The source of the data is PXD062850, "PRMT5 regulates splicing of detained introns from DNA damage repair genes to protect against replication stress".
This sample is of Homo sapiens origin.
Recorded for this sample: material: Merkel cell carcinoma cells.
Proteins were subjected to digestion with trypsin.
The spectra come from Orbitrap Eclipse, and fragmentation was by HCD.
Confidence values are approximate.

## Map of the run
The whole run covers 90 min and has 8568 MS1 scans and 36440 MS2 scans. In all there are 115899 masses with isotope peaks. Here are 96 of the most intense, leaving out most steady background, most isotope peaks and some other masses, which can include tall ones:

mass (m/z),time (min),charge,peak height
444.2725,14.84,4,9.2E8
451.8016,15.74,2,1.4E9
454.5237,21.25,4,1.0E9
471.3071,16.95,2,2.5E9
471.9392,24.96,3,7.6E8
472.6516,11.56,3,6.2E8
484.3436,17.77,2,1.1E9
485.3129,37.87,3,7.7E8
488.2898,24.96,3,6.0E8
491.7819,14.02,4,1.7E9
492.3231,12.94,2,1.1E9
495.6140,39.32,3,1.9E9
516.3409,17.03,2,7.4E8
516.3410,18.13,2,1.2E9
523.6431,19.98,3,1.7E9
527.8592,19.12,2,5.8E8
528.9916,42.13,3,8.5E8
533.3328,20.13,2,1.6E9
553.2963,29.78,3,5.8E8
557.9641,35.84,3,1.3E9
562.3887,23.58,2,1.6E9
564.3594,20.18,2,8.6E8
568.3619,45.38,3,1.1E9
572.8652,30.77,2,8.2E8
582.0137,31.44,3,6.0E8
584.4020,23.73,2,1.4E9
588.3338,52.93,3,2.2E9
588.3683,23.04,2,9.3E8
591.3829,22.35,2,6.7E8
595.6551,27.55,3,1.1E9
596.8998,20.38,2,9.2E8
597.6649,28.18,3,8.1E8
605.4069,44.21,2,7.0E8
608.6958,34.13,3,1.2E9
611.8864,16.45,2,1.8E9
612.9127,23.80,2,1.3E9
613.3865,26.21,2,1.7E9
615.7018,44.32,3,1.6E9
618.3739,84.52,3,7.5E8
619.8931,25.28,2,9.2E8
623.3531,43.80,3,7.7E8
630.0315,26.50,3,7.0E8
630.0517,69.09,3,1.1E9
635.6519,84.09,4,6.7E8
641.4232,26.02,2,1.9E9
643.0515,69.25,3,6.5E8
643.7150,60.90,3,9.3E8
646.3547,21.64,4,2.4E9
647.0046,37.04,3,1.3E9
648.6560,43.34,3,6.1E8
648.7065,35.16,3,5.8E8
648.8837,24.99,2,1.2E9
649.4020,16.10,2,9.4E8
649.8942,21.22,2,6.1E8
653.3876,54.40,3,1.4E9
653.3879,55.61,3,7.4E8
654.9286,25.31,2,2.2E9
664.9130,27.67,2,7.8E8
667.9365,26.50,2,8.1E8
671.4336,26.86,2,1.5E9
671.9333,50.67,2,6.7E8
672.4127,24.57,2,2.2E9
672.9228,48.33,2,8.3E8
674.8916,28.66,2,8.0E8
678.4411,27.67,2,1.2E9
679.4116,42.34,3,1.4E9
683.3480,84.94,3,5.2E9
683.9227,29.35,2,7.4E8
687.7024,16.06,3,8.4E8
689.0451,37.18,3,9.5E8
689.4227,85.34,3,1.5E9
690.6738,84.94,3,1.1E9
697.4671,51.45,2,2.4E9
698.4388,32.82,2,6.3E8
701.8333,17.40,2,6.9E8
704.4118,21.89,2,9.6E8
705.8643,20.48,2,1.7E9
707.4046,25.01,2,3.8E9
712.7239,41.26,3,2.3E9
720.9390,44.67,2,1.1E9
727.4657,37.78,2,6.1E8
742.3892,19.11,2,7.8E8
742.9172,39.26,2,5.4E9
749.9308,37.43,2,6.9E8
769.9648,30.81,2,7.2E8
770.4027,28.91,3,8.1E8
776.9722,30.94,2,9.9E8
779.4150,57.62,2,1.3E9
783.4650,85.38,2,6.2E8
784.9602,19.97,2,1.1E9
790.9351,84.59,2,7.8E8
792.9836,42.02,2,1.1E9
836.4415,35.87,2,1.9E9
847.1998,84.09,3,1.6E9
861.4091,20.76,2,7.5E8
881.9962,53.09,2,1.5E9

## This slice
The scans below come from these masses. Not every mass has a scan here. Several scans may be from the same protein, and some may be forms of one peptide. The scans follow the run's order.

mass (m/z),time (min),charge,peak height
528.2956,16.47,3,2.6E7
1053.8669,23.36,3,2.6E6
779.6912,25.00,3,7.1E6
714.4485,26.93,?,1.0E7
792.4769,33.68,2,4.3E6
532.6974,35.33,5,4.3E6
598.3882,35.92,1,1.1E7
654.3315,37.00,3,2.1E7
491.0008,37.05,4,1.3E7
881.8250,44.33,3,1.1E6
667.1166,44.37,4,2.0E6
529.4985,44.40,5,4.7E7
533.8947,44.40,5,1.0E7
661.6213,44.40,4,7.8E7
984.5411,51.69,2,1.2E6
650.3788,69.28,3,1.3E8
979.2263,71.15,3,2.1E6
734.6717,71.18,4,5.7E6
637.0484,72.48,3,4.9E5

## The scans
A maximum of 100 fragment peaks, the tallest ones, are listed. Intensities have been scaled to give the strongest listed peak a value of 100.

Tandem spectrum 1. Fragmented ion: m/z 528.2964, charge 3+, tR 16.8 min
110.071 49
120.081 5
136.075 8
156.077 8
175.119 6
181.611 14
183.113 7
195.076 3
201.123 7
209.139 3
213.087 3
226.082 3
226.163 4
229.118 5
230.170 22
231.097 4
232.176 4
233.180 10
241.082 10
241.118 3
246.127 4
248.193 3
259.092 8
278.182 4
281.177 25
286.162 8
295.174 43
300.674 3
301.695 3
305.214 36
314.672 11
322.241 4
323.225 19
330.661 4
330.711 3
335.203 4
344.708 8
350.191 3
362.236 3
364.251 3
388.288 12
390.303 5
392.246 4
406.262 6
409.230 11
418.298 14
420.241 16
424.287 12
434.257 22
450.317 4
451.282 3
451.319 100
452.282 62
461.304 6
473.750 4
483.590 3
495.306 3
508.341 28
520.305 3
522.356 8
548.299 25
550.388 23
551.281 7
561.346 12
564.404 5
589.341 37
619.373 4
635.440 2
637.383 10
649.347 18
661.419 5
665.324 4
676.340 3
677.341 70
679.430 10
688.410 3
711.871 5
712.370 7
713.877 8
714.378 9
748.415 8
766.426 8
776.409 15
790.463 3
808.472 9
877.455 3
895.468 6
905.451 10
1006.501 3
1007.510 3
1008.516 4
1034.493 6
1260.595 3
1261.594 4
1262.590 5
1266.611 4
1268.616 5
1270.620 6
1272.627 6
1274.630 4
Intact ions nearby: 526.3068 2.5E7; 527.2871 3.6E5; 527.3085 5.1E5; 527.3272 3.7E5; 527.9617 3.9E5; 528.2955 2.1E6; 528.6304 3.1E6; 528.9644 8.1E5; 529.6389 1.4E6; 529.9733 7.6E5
Proposed sequence: (tmtpro)-FHVEEEGK(tmtpro)
Conf.: 0.99
Next best: none in contention
Marked peaks:
110.071 → immonium H
120.081 → immonium F
226.163 → y1(2+)
295.174 → b2(2+)
305.214 → tag ion
344.708 → b3(2+)
409.230 → b4(2+)
424.287 → a1
451.319 → y1
452.282 → b1
473.750 → b5(2+)
508.341 → y2
561.346 → a2
589.341 → b2
619.373 → y3-18
637.383 → y3
688.410 → b3
748.415 → y4-18
766.426 → y4
877.455 → y5-18
895.468 → y5

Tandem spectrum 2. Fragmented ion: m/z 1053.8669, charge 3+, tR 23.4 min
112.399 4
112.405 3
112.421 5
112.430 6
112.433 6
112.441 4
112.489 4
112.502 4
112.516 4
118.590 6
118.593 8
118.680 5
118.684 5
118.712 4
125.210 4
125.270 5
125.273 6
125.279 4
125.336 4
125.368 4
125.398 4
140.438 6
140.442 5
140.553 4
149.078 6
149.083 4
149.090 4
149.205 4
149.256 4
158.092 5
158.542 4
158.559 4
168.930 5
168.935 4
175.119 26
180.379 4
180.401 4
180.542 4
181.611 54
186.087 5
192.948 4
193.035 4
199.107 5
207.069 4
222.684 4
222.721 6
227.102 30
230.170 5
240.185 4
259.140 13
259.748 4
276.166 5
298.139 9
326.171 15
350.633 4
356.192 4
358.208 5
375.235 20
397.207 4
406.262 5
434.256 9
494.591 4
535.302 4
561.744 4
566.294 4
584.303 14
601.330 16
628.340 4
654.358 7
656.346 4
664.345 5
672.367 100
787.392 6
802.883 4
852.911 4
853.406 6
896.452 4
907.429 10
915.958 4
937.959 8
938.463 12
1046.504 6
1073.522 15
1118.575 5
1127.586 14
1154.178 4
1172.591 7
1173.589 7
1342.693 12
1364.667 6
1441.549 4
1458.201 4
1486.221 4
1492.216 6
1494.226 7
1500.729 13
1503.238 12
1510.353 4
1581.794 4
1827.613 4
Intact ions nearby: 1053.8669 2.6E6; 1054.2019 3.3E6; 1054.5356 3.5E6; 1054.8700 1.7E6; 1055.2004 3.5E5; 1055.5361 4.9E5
Proposed sequence: (tmtpro)-ETEQDRPSQNNTIGLVGQTDAPEVTR
Conf.: 0.99
Next best: none in contention
Marked peaks:
158.092 → y1-17
175.119 → y1
186.087 → GQ internal
199.107 → PE-28 internal
227.102 → PE internal
259.140 → y2-17
276.166 → y2
298.139 → APE internal
326.171 → PEV internal
358.208 → y3-17
375.235 → y3
397.207 → APEV internal
406.262 → a1
434.256 → b1
535.302 → b2
584.303 → y5-17
601.330 → y5
654.358 → y6-18
664.345 → b3
672.367 → y6
787.392 → y7
852.911 → b12(2+)
853.406 → b12(2+) 13C
907.429 → b5
937.959 → b14(2+)
938.463 → b14(2+) 13C
1046.504 → b6-17
1073.522 → y10
1118.575 → y21-17(2+)
1172.591 → y11
1173.589 → y11 13C
1342.693 → y13

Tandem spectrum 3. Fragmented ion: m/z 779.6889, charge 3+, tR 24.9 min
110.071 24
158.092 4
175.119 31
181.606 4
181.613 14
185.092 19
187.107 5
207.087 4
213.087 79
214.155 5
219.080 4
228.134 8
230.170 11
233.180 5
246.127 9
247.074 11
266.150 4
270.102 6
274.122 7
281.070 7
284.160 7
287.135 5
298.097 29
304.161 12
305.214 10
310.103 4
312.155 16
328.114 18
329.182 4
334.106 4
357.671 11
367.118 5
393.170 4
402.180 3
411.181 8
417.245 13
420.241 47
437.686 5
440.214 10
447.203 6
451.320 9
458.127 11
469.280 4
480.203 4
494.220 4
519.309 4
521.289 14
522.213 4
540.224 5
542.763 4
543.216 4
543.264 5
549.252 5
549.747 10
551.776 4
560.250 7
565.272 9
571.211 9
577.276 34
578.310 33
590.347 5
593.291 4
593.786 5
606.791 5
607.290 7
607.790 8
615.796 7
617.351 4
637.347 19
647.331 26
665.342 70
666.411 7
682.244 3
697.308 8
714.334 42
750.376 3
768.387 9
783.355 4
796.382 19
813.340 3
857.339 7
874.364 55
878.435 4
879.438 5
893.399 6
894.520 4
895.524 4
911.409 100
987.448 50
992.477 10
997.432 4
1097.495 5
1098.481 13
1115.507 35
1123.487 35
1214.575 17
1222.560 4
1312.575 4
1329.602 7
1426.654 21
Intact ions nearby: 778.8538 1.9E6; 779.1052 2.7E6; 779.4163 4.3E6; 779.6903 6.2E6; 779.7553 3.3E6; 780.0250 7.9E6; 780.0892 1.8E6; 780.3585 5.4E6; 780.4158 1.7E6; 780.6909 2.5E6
Proposed sequence: (tmtpro)-DTGSMDPDVQLC(cam)HC(cam)IER
Conf.: 0.99
Next best: none in contention
Marked peaks:
110.071 → immonium H
158.092 → y1-17
175.119 → y1
185.092 → DP-28 internal
213.087 → DP internal
219.080 → SM internal
228.134 → VQ internal
246.127 → LC(cam)-28 internal
247.074 → MD internal
270.102 → C(cam)H-28 internal
274.122 → LC(cam) internal
287.135 → y2-17
298.097 → C(cam)H internal
304.161 → y2
305.214 → tag ion
312.155 → PDV internal
328.114 → DPD internal
334.106 → SMD internal
357.671 → y5(2+)
402.180 → QLC(cam) internal
411.181 → LC(cam)H internal
417.245 → y3
420.241 → b1
437.686 → y6(2+)
440.214 → PDVQ internal
458.127 → C(cam)HC(cam) internal
521.289 → b2
540.224 → HC(cam)IE internal
549.252 → y8-18(2+)
549.747 → y8-17(2+)
560.250 → y4-17
571.211 → LC(cam)HC(cam) internal
577.276 → y4
578.310 → b3
607.790 → y9(2+)
637.347 → a4
647.331 → b4-18
665.342 → b4
697.308 → y5-17
714.334 → y5
768.387 → a5
796.382 → b5
857.339 → y6-17
874.364 → y6
893.399 → b6-18
911.409 → b6
987.448 → y7
1097.495 → y8-18
1098.481 → y8-17
1115.507 → y8
1123.487 → b8
1214.575 → y9
1222.560 → b9
1312.575 → y10-17
1329.602 → y10
1426.654 → y11
Probably mixed in: (tmtpro)-DVAC(cam)GANHTLVLDSQK(tmtpro) [z=3] - y1 451.320, b2 519.309, b3 590.347, y3 666.411, b4 750.376, b6 878.435, y5 894.520, b7 992.477

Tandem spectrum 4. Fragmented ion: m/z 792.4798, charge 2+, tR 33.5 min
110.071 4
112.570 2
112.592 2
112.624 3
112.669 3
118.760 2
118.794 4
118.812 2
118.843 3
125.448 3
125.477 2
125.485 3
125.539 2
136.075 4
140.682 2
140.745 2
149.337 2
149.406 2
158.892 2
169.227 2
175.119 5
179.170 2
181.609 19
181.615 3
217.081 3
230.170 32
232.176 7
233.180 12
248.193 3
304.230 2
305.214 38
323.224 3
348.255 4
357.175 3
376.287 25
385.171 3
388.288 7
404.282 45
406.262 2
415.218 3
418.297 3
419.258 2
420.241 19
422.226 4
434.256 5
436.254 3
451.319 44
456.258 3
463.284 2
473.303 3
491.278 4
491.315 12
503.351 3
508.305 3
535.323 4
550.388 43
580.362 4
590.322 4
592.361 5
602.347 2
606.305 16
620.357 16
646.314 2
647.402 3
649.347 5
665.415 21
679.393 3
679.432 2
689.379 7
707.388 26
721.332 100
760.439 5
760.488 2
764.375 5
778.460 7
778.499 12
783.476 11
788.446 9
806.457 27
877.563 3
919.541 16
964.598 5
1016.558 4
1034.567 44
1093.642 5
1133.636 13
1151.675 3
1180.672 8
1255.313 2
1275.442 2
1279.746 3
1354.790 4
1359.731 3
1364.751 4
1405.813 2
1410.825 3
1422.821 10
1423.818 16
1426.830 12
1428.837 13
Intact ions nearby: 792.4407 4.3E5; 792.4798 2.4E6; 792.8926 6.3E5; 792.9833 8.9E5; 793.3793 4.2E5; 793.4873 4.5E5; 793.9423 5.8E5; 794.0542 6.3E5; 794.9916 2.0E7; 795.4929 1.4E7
Proposed sequence: (tmtpro)-VSESVIDVK(tmtpro)
Conf.: 0.99
Next best: none in contention
Marked peaks:
217.081 → SE internal
305.214 → tag ion
376.287 → a1
404.282 → b1
415.218 → SVID internal
451.319 → y1
473.303 → b2-18
491.315 → b2
550.388 → y2
592.361 → a3
602.347 → b3-18
620.357 → b3
647.402 → y3-18
665.415 → y3
679.393 → a4
689.379 → b4-18
707.388 → b4
760.488 → y4-18
778.460 → a5
778.499 → y4
783.476 → precursor-18(2+)
788.446 → b5-18
806.457 → b5
877.563 → y5
919.541 → b6
964.598 → y6
1016.558 → b7-18
1034.567 → b7
1093.642 → y7
1133.636 → b8
1180.672 → y8

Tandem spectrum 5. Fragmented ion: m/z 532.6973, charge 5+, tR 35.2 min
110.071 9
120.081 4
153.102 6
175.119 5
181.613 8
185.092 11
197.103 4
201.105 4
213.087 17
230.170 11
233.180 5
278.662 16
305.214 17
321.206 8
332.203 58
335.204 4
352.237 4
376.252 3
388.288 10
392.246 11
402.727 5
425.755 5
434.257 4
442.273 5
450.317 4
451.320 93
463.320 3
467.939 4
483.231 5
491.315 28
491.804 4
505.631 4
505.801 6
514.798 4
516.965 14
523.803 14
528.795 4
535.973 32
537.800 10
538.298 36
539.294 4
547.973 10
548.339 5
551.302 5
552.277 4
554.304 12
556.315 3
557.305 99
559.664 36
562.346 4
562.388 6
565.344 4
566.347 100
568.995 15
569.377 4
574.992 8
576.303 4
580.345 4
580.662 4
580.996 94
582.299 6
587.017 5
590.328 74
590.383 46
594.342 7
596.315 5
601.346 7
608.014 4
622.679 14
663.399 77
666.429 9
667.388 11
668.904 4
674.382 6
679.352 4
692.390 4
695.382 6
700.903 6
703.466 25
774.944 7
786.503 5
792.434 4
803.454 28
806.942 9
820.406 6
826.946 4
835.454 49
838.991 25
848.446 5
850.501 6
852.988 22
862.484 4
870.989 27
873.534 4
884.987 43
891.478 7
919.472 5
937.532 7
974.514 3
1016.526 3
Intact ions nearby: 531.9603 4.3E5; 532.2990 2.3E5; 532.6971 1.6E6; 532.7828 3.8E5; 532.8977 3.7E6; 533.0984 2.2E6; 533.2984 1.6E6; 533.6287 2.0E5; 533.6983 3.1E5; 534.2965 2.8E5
Proposed sequence: (tmtpro)-SVVLM(ox)SHLGRPDGVPMPDK(tmtpro)
Conf.: 0.99
Next best: none in contention
Marked peaks:
110.071 → immonium H
185.092 → PD-28 internal
213.087 → PD internal
305.214 → tag ion
332.203 → y3(2+)
392.246 → b1
451.320 → y1
463.320 → a2
491.315 → b2
528.795 → b7-18(2+)
537.800 → b7(2+)
538.298 → b12(3+)
548.339 → y2-18
557.305 → b13(3+)
562.388 → a3
566.347 → y2
590.328 → b14(3+)
590.383 → b3
594.342 → b8(2+)
622.679 → b15(3+)
663.399 → y3
692.390 → b10-17(2+)
700.903 → b10(2+)
703.466 → b4
786.503 → b5-64
806.942 → b12(2+)
826.946 → b13-17(2+)
835.454 → b13(2+)
850.501 → b5
873.534 → b6-64
884.987 → b14(2+)
937.532 → b6

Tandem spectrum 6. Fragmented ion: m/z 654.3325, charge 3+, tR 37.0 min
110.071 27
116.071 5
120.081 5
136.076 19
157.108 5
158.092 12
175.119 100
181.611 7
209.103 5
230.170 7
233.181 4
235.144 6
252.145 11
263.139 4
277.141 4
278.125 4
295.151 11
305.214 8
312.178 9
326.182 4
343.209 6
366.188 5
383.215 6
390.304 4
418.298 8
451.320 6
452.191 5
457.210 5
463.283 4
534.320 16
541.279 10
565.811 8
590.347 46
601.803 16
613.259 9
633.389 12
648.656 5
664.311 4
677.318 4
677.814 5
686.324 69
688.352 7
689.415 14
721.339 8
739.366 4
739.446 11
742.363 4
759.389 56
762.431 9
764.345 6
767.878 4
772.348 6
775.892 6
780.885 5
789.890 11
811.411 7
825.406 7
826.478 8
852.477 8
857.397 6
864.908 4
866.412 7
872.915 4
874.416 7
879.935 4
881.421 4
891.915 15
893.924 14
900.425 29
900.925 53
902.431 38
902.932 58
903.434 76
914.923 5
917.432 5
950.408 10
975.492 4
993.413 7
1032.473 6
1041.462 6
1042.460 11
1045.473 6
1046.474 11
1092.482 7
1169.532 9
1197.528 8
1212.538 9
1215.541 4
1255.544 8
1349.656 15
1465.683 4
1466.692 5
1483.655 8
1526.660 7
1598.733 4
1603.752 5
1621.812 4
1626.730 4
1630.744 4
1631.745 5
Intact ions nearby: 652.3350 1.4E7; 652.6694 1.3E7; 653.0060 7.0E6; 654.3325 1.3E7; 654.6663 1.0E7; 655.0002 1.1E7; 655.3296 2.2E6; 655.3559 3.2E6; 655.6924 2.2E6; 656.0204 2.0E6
Proposed sequence: (tmtpro)-LGDVYVNDAFGTAHR and a sodium ion in place of a proton (+21.982 Da), position not fixed by the fragments
Conf.: 0.90
Next best: none in contention
Marked peaks:
110.071 → immonium H
120.081 → immonium F
136.076 → immonium Y
157.108 → y1-18
158.092 → y1-17
175.119 → y1
209.103 → AH internal
235.144 → VY-28 internal
263.139 → VY internal
295.151 → y2-17
305.214 → tag ion
312.178 → y2
366.188 → y3-17
383.215 → y3
390.304 → a1
418.298 → b1
541.279 → y5
590.347 → b3
648.656 → precursor-17(3+)
677.318 → y12-18(2+)
677.814 → y12-17(2+)
686.324 → y12(2+)
688.352 → y6
689.415 → b4
742.363 → y7-17
759.389 → y7
772.348 → y14(2+)
852.477 → b5
993.413 → y9-17
1092.482 → y10-17
1255.544 → y11-17
1526.660 → y14-17

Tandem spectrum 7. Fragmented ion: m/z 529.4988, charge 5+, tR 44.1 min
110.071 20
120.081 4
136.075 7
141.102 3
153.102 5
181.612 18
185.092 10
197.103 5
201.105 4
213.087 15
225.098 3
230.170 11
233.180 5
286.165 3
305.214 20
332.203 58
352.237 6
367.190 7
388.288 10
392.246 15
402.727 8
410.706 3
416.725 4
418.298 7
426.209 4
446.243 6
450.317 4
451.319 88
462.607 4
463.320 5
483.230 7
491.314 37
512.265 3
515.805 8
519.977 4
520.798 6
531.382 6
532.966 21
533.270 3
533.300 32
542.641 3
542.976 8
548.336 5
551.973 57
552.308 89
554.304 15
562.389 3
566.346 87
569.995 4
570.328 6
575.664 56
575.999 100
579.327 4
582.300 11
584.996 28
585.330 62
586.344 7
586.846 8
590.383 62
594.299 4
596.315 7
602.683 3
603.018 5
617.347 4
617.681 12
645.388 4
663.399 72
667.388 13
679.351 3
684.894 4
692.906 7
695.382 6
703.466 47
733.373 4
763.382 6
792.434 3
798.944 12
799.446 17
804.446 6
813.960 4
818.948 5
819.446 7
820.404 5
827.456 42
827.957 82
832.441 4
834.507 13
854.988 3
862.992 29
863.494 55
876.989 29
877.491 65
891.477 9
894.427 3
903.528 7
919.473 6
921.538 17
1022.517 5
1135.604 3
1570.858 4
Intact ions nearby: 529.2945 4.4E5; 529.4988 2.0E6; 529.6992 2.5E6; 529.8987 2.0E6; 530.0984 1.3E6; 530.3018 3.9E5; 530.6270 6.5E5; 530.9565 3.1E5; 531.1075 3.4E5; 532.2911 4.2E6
Against scan 5, this peptide measures about 15.99 Da lighter. The peaks in common include scan 5's b1, b2, b3, b4, y1, y2, y3 and y3(2+). Moved by the same mass, divided by the ion's charge: that scan's b5 to 834.507, b6 to 921.538, b8(2+) to 586.344, b10(2+) to 692.906, b12(2+) to 798.944.
Proposed sequence: (tmtpro)-SVVLMSHLGRPDGVPMPDK(tmtpro)
Conf.: 0.99
Next best: none in contention
Marked peaks:
110.071 → immonium H
185.092 → PD-28 internal
197.103 → SH-28 internal
213.087 → PD internal
225.098 → SH internal
305.214 → tag ion
332.203 → y3(2+)
392.246 → b1
426.209 → GRPD internal
451.319 → y1
463.320 → a2
491.314 → b2
520.798 → b7-18(2+)
532.966 → b12(3+)
533.300 → b12(3+) 13C
548.336 → y2-18
551.973 → b13(3+)
552.308 → b13(3+) 13C
562.389 → a3
566.346 → y2
584.996 → b14(3+)
586.344 → b8(2+)
586.846 → b8(2+) 13C
590.383 → b3
617.347 → b15(3+)
645.388 → y3-18
663.399 → y3
692.906 → b10(2+)
703.466 → b4
798.944 → b12(2+)
799.446 → b12(2+) 13C
818.948 → b13-17(2+)
819.446 → b13-17(2+) 13C
827.456 → b13(2+)
827.957 → b13(2+) 13C
834.507 → b5
876.989 → b14(2+)
903.528 → b6-18
921.538 → b6

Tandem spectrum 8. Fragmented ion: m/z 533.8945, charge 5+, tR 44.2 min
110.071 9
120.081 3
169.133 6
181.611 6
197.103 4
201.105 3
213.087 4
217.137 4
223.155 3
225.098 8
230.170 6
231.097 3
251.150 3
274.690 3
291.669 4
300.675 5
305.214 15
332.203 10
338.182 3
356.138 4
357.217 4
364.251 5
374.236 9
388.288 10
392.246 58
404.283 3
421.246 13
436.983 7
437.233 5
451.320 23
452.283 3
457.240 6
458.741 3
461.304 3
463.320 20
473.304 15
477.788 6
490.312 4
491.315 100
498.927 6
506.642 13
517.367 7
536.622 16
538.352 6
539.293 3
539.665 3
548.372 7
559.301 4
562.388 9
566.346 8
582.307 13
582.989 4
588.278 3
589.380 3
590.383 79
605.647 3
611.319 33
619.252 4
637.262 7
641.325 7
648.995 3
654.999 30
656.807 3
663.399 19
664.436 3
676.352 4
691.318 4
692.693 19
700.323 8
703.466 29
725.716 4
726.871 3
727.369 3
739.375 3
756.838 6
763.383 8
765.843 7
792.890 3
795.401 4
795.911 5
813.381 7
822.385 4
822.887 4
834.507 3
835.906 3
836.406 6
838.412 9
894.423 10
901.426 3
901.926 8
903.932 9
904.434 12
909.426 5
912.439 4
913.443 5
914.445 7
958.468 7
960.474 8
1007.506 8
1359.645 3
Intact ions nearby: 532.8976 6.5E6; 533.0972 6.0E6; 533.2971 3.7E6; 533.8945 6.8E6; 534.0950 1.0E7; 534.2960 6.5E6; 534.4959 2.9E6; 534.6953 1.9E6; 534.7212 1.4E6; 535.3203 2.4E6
Against scan 7, the neutral mass is about 21.98 Da heavier. Recurring here: scan 7's b2, b3, b4, b5, y1, y2, y3 and y3(2+). Moved by the same mass, divided by the ion's charge: that scan's b13(3+) to 559.301.
Proposed sequence: (tmtpro)-SVVLMSHLGRPDGVPMPDK(tmtpro) and a sodium ion in place of a proton (+21.982 Da), position not fixed by the fragments
Conf.: 0.90
Next best: none in contention
Marked peaks:
110.071 → immonium H
197.103 → SH-28 internal
213.087 → PD internal
223.155 → HL-28 internal
225.098 → SH internal
251.150 → HL internal
305.214 → tag ion
332.203 → y3(2+)
338.182 → SHL internal
356.138 → MSH internal
364.251 → a1
392.246 → b1
451.320 → y1
463.320 → a2
473.304 → b2-18
491.315 → b2
498.927 → y11(3+)
536.622 → y12(3+)
559.301 → b13(3+)
562.388 → a3
566.346 → y2
582.307 → y13(3+)
590.383 → b3
611.319 → y14(3+)
619.252 → PD(na)GVPM internal
641.325 → y9(2+)
654.999 → y15(3+)
663.399 → y3
692.693 → y16(3+)
703.466 → b4
725.716 → y17(3+)
739.375 → y11-17(2+)
795.911 → y12-17(2+)
834.507 → b5

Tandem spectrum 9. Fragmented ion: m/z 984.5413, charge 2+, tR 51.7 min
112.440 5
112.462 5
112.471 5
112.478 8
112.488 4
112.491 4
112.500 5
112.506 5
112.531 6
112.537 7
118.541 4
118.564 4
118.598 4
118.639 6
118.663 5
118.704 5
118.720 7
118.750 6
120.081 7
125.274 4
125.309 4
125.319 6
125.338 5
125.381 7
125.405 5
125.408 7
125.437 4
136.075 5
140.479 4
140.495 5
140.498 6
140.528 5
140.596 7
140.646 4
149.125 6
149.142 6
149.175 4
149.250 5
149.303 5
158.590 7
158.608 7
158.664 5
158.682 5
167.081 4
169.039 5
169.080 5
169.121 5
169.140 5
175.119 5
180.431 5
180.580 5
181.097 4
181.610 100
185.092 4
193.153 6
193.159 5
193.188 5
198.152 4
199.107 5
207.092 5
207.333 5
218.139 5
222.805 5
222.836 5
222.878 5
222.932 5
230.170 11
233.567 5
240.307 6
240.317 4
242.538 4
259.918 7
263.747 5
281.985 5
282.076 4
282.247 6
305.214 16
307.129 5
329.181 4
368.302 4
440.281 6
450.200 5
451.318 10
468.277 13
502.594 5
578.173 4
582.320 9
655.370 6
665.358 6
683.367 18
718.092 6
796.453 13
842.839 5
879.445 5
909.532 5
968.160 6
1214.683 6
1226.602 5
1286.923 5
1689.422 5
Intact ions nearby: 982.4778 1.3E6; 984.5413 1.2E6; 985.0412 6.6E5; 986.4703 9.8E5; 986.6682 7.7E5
Proposed sequence: (tmtpro)-YNTILQMYGEK(tmtpro)
Conf.: 0.90
Next best: none in contention
Marked peaks:
136.075 → immonium Y
305.214 → tag ion
440.281 → a1
451.318 → y1
468.277 → b1
582.320 → b2
655.370 → a3
665.358 → b3-18
683.367 → b3
796.453 → b4
909.532 → b5

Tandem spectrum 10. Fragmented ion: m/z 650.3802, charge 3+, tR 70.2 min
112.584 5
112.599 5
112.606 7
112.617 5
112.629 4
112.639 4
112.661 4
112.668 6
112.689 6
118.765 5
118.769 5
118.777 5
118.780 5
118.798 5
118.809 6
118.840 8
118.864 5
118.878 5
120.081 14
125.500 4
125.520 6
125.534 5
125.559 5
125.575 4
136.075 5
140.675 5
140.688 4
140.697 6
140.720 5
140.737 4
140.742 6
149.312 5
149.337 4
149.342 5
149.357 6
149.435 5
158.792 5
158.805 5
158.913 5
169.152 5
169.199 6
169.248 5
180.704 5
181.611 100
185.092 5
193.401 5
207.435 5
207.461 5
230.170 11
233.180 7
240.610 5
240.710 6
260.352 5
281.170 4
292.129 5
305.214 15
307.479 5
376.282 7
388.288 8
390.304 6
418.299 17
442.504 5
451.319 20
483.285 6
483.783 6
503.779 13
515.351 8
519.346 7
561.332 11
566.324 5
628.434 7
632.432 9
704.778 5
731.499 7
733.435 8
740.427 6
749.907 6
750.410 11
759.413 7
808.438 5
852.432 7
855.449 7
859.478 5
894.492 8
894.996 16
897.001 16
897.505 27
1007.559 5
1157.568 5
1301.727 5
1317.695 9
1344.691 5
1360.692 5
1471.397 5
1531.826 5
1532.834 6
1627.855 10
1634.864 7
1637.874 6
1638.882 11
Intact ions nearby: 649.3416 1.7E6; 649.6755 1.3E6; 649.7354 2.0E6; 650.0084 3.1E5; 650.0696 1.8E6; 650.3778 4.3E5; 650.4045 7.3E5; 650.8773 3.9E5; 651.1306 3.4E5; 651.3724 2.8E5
Proposed sequence: (tmtpro)-ITLPVDFVTADK(tmtpro) with a sodium ion in place of a proton (+21.982 Da) (unlocalised)
Conf.: 0.40
Next best: anything else - 0.60
Marked peaks:
120.081 → immonium F
305.214 → tag ion
390.304 → a1
418.299 → b1
451.319 → y1
503.779 → y6(2+)
519.346 → b2
632.432 → b3
859.478 → y5
1317.695 → y9
1531.826 → y11
1532.834 → y11 13C

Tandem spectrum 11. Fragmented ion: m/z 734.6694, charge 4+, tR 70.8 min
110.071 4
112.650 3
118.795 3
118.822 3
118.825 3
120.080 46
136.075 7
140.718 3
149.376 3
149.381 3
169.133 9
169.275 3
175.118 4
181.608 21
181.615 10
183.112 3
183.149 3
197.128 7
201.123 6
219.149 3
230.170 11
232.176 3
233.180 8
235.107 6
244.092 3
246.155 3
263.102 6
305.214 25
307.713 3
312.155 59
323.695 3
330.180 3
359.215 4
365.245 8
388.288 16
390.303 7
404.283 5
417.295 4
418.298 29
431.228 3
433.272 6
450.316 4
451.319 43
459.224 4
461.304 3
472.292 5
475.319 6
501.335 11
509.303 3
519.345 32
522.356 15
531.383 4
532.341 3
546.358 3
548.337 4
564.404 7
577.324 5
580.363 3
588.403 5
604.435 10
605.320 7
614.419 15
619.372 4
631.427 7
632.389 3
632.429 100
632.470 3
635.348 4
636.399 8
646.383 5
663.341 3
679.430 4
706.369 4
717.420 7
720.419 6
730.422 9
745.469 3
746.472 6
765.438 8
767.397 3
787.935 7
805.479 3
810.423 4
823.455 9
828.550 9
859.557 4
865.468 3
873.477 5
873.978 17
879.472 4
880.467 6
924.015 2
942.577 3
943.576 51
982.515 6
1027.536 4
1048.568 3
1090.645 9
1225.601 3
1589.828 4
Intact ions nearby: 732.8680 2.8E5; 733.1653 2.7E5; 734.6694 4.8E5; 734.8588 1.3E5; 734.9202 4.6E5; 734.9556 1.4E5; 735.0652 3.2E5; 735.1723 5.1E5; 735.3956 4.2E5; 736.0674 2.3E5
Proposed sequence: (tmtpro)-ITLPVDFVTADK(tmtpro)FDENAK(tmtpro)
Conf.: 0.99
Next best: none in contention
Marked peaks:
120.080 → immonium F
169.133 → PV-28 internal
183.112 → VT-18 internal
197.128 → PV internal
201.123 → VT internal
235.107 → DF-28 internal
244.092 → EN internal
263.102 → DF internal
305.214 → tag ion
312.155 → PVD internal
390.303 → a1
418.298 → b1
451.319 → y1
459.224 → PVDF internal
501.335 → b2-18
519.345 → b2
522.356 → y2
548.337 → DK(tmtpro) internal
604.435 → a3
614.419 → b3-18
619.372 → y3-17
632.429 → b3
636.399 → y3
720.419 → TADK(tmtpro) internal
730.422 → y7(2+)
765.438 → y4
787.935 → y8(2+)
823.455 → y9(2+)
828.550 → b5
865.468 → y10-17(2+)
873.978 → y10(2+)
880.467 → y5
943.576 → b6
1027.536 → y6
1090.645 → b7

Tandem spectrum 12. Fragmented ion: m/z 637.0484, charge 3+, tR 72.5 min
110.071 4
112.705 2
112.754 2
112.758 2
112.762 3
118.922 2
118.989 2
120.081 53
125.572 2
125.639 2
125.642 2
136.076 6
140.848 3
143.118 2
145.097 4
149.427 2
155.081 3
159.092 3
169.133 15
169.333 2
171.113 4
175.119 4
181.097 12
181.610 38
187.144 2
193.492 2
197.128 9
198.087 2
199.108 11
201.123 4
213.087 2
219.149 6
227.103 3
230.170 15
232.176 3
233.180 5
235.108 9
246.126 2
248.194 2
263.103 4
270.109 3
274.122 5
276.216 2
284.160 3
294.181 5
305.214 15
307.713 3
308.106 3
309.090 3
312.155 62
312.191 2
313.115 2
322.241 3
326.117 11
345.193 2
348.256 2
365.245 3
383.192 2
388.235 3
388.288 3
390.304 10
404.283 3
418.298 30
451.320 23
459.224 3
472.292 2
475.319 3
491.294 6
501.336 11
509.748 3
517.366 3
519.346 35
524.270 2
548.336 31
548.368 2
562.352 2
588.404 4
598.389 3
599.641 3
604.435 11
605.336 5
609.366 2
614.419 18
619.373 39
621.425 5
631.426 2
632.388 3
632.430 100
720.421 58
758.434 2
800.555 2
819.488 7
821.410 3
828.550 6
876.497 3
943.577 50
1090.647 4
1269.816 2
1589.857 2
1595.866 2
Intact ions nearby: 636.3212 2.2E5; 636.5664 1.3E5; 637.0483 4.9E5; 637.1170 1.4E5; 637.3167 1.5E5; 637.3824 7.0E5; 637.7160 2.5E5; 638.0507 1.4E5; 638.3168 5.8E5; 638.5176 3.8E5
Relative to scan 11, the neutral mass is about 1026.53 Da lighter. Shared peaks include that scan's b1, b2, b3, b5, b6, b7 and y1.
Proposed sequence: (tmtpro)-ITLPVDFVTAD(-h2o)K(tmtpro)
Conf.: 0.90
Next best: none in contention
Marked peaks:
120.081 → immonium F
169.133 → PV-28 internal
197.128 → PV internal
201.123 → VT internal
235.108 → DF-28 internal
263.103 → DF internal
270.109 → TAD(-h2o) internal
294.181 → TLP-18 internal
305.214 → tag ion
312.155 → PVD internal
312.191 → TLP internal
390.304 → a1
418.298 → b1
451.320 → y1
459.224 → PVDF internal
501.336 → b2-18
519.346 → b2
548.336 → y2
604.435 → a3
614.419 → b3-18
619.373 → y3
632.430 → b3
720.421 → y4
800.555 → a5
819.488 → y5
828.550 → b5
943.577 → b6
1090.647 → b7

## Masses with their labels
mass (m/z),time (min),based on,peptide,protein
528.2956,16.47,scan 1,(tmtpro)-FHVEEEGK(tmtpro),PGK1 (or a close relative)
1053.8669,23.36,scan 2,(tmtpro)-ETEQDRPSQNNTIGLVGQTDAPEVTR,INTS2
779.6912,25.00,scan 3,(tmtpro)-DTGSMDPDVQLC(cam)HC(cam)IER,INTS2
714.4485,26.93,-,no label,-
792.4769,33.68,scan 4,(tmtpro)-VSESVIDVK(tmtpro),TMF1
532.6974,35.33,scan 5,(tmtpro)-SVVLM(ox)SHLGRPDGVPMPDK(tmtpro),PGK1
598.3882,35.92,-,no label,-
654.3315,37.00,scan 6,"(tmtpro)-LGDVYVNDAFGTAHR and a sodium ion in place of a proton (+21.982 Da), position not fixed by the fragments",PGK1 (or a close relative)
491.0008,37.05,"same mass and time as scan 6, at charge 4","(tmtpro)-LGDVYVNDAFGTAHR and a sodium ion in place of a proton (+21.982 Da), position not fixed by the fragments",PGK1 (or a close relative)
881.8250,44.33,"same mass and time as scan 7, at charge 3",(tmtpro)-SVVLMSHLGRPDGVPMPDK(tmtpro),PGK1
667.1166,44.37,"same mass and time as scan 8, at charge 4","(tmtpro)-SVVLMSHLGRPDGVPMPDK(tmtpro) and a sodium ion in place of a proton (+21.982 Da), position not fixed by the fragments",PGK1
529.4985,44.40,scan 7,(tmtpro)-SVVLMSHLGRPDGVPMPDK(tmtpro),PGK1
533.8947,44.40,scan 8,"(tmtpro)-SVVLMSHLGRPDGVPMPDK(tmtpro), carrying a sodium ion in place of a proton (+21.982 Da) at an undetermined site",PGK1
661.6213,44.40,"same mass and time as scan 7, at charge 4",(tmtpro)-SVVLMSHLGRPDGVPMPDK(tmtpro),PGK1
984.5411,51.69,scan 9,(tmtpro)-YNTILQMYGEK(tmtpro),TMF1
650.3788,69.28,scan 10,(tmtpro)-ITLPVDFVTADK(tmtpro) with a sodium ion in place of a proton (+21.982 Da) (unlocalised) (only a guess),"PGK1, if the peptide is right"
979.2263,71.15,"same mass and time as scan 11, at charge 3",(tmtpro)-ITLPVDFVTADK(tmtpro)FDENAK(tmtpro),PGK1
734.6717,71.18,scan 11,(tmtpro)-ITLPVDFVTADK(tmtpro)FDENAK(tmtpro),PGK1
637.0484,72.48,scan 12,(tmtpro)-ITLPVDFVTAD(-h2o)K(tmtpro),PGK1

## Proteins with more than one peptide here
- Scans 1, 5, 6, 7, 8, 11 and 12: 5 peptides of Phosphoglycerate kinase 1 (PGK1, P00558). These scans cover residues 57-75, 124-131, 157-171 and 280-297 of its 417 residues. 2 of the peptides could also come from a close relative. Scan 10 may belong here too.
- Scans 2 and 3: 2 peptides of Integrator complex subunit 2 (INTS2, Q9H0H0). These scans cover residues 898-923 and 1175-1191 of its 1204 residues.
- Scans 4 and 9: 2 peptides of TATA element modulatory factor (TMF1, P82094). These scans cover residues 196-204 and 1052-1062 of its 1093 residues.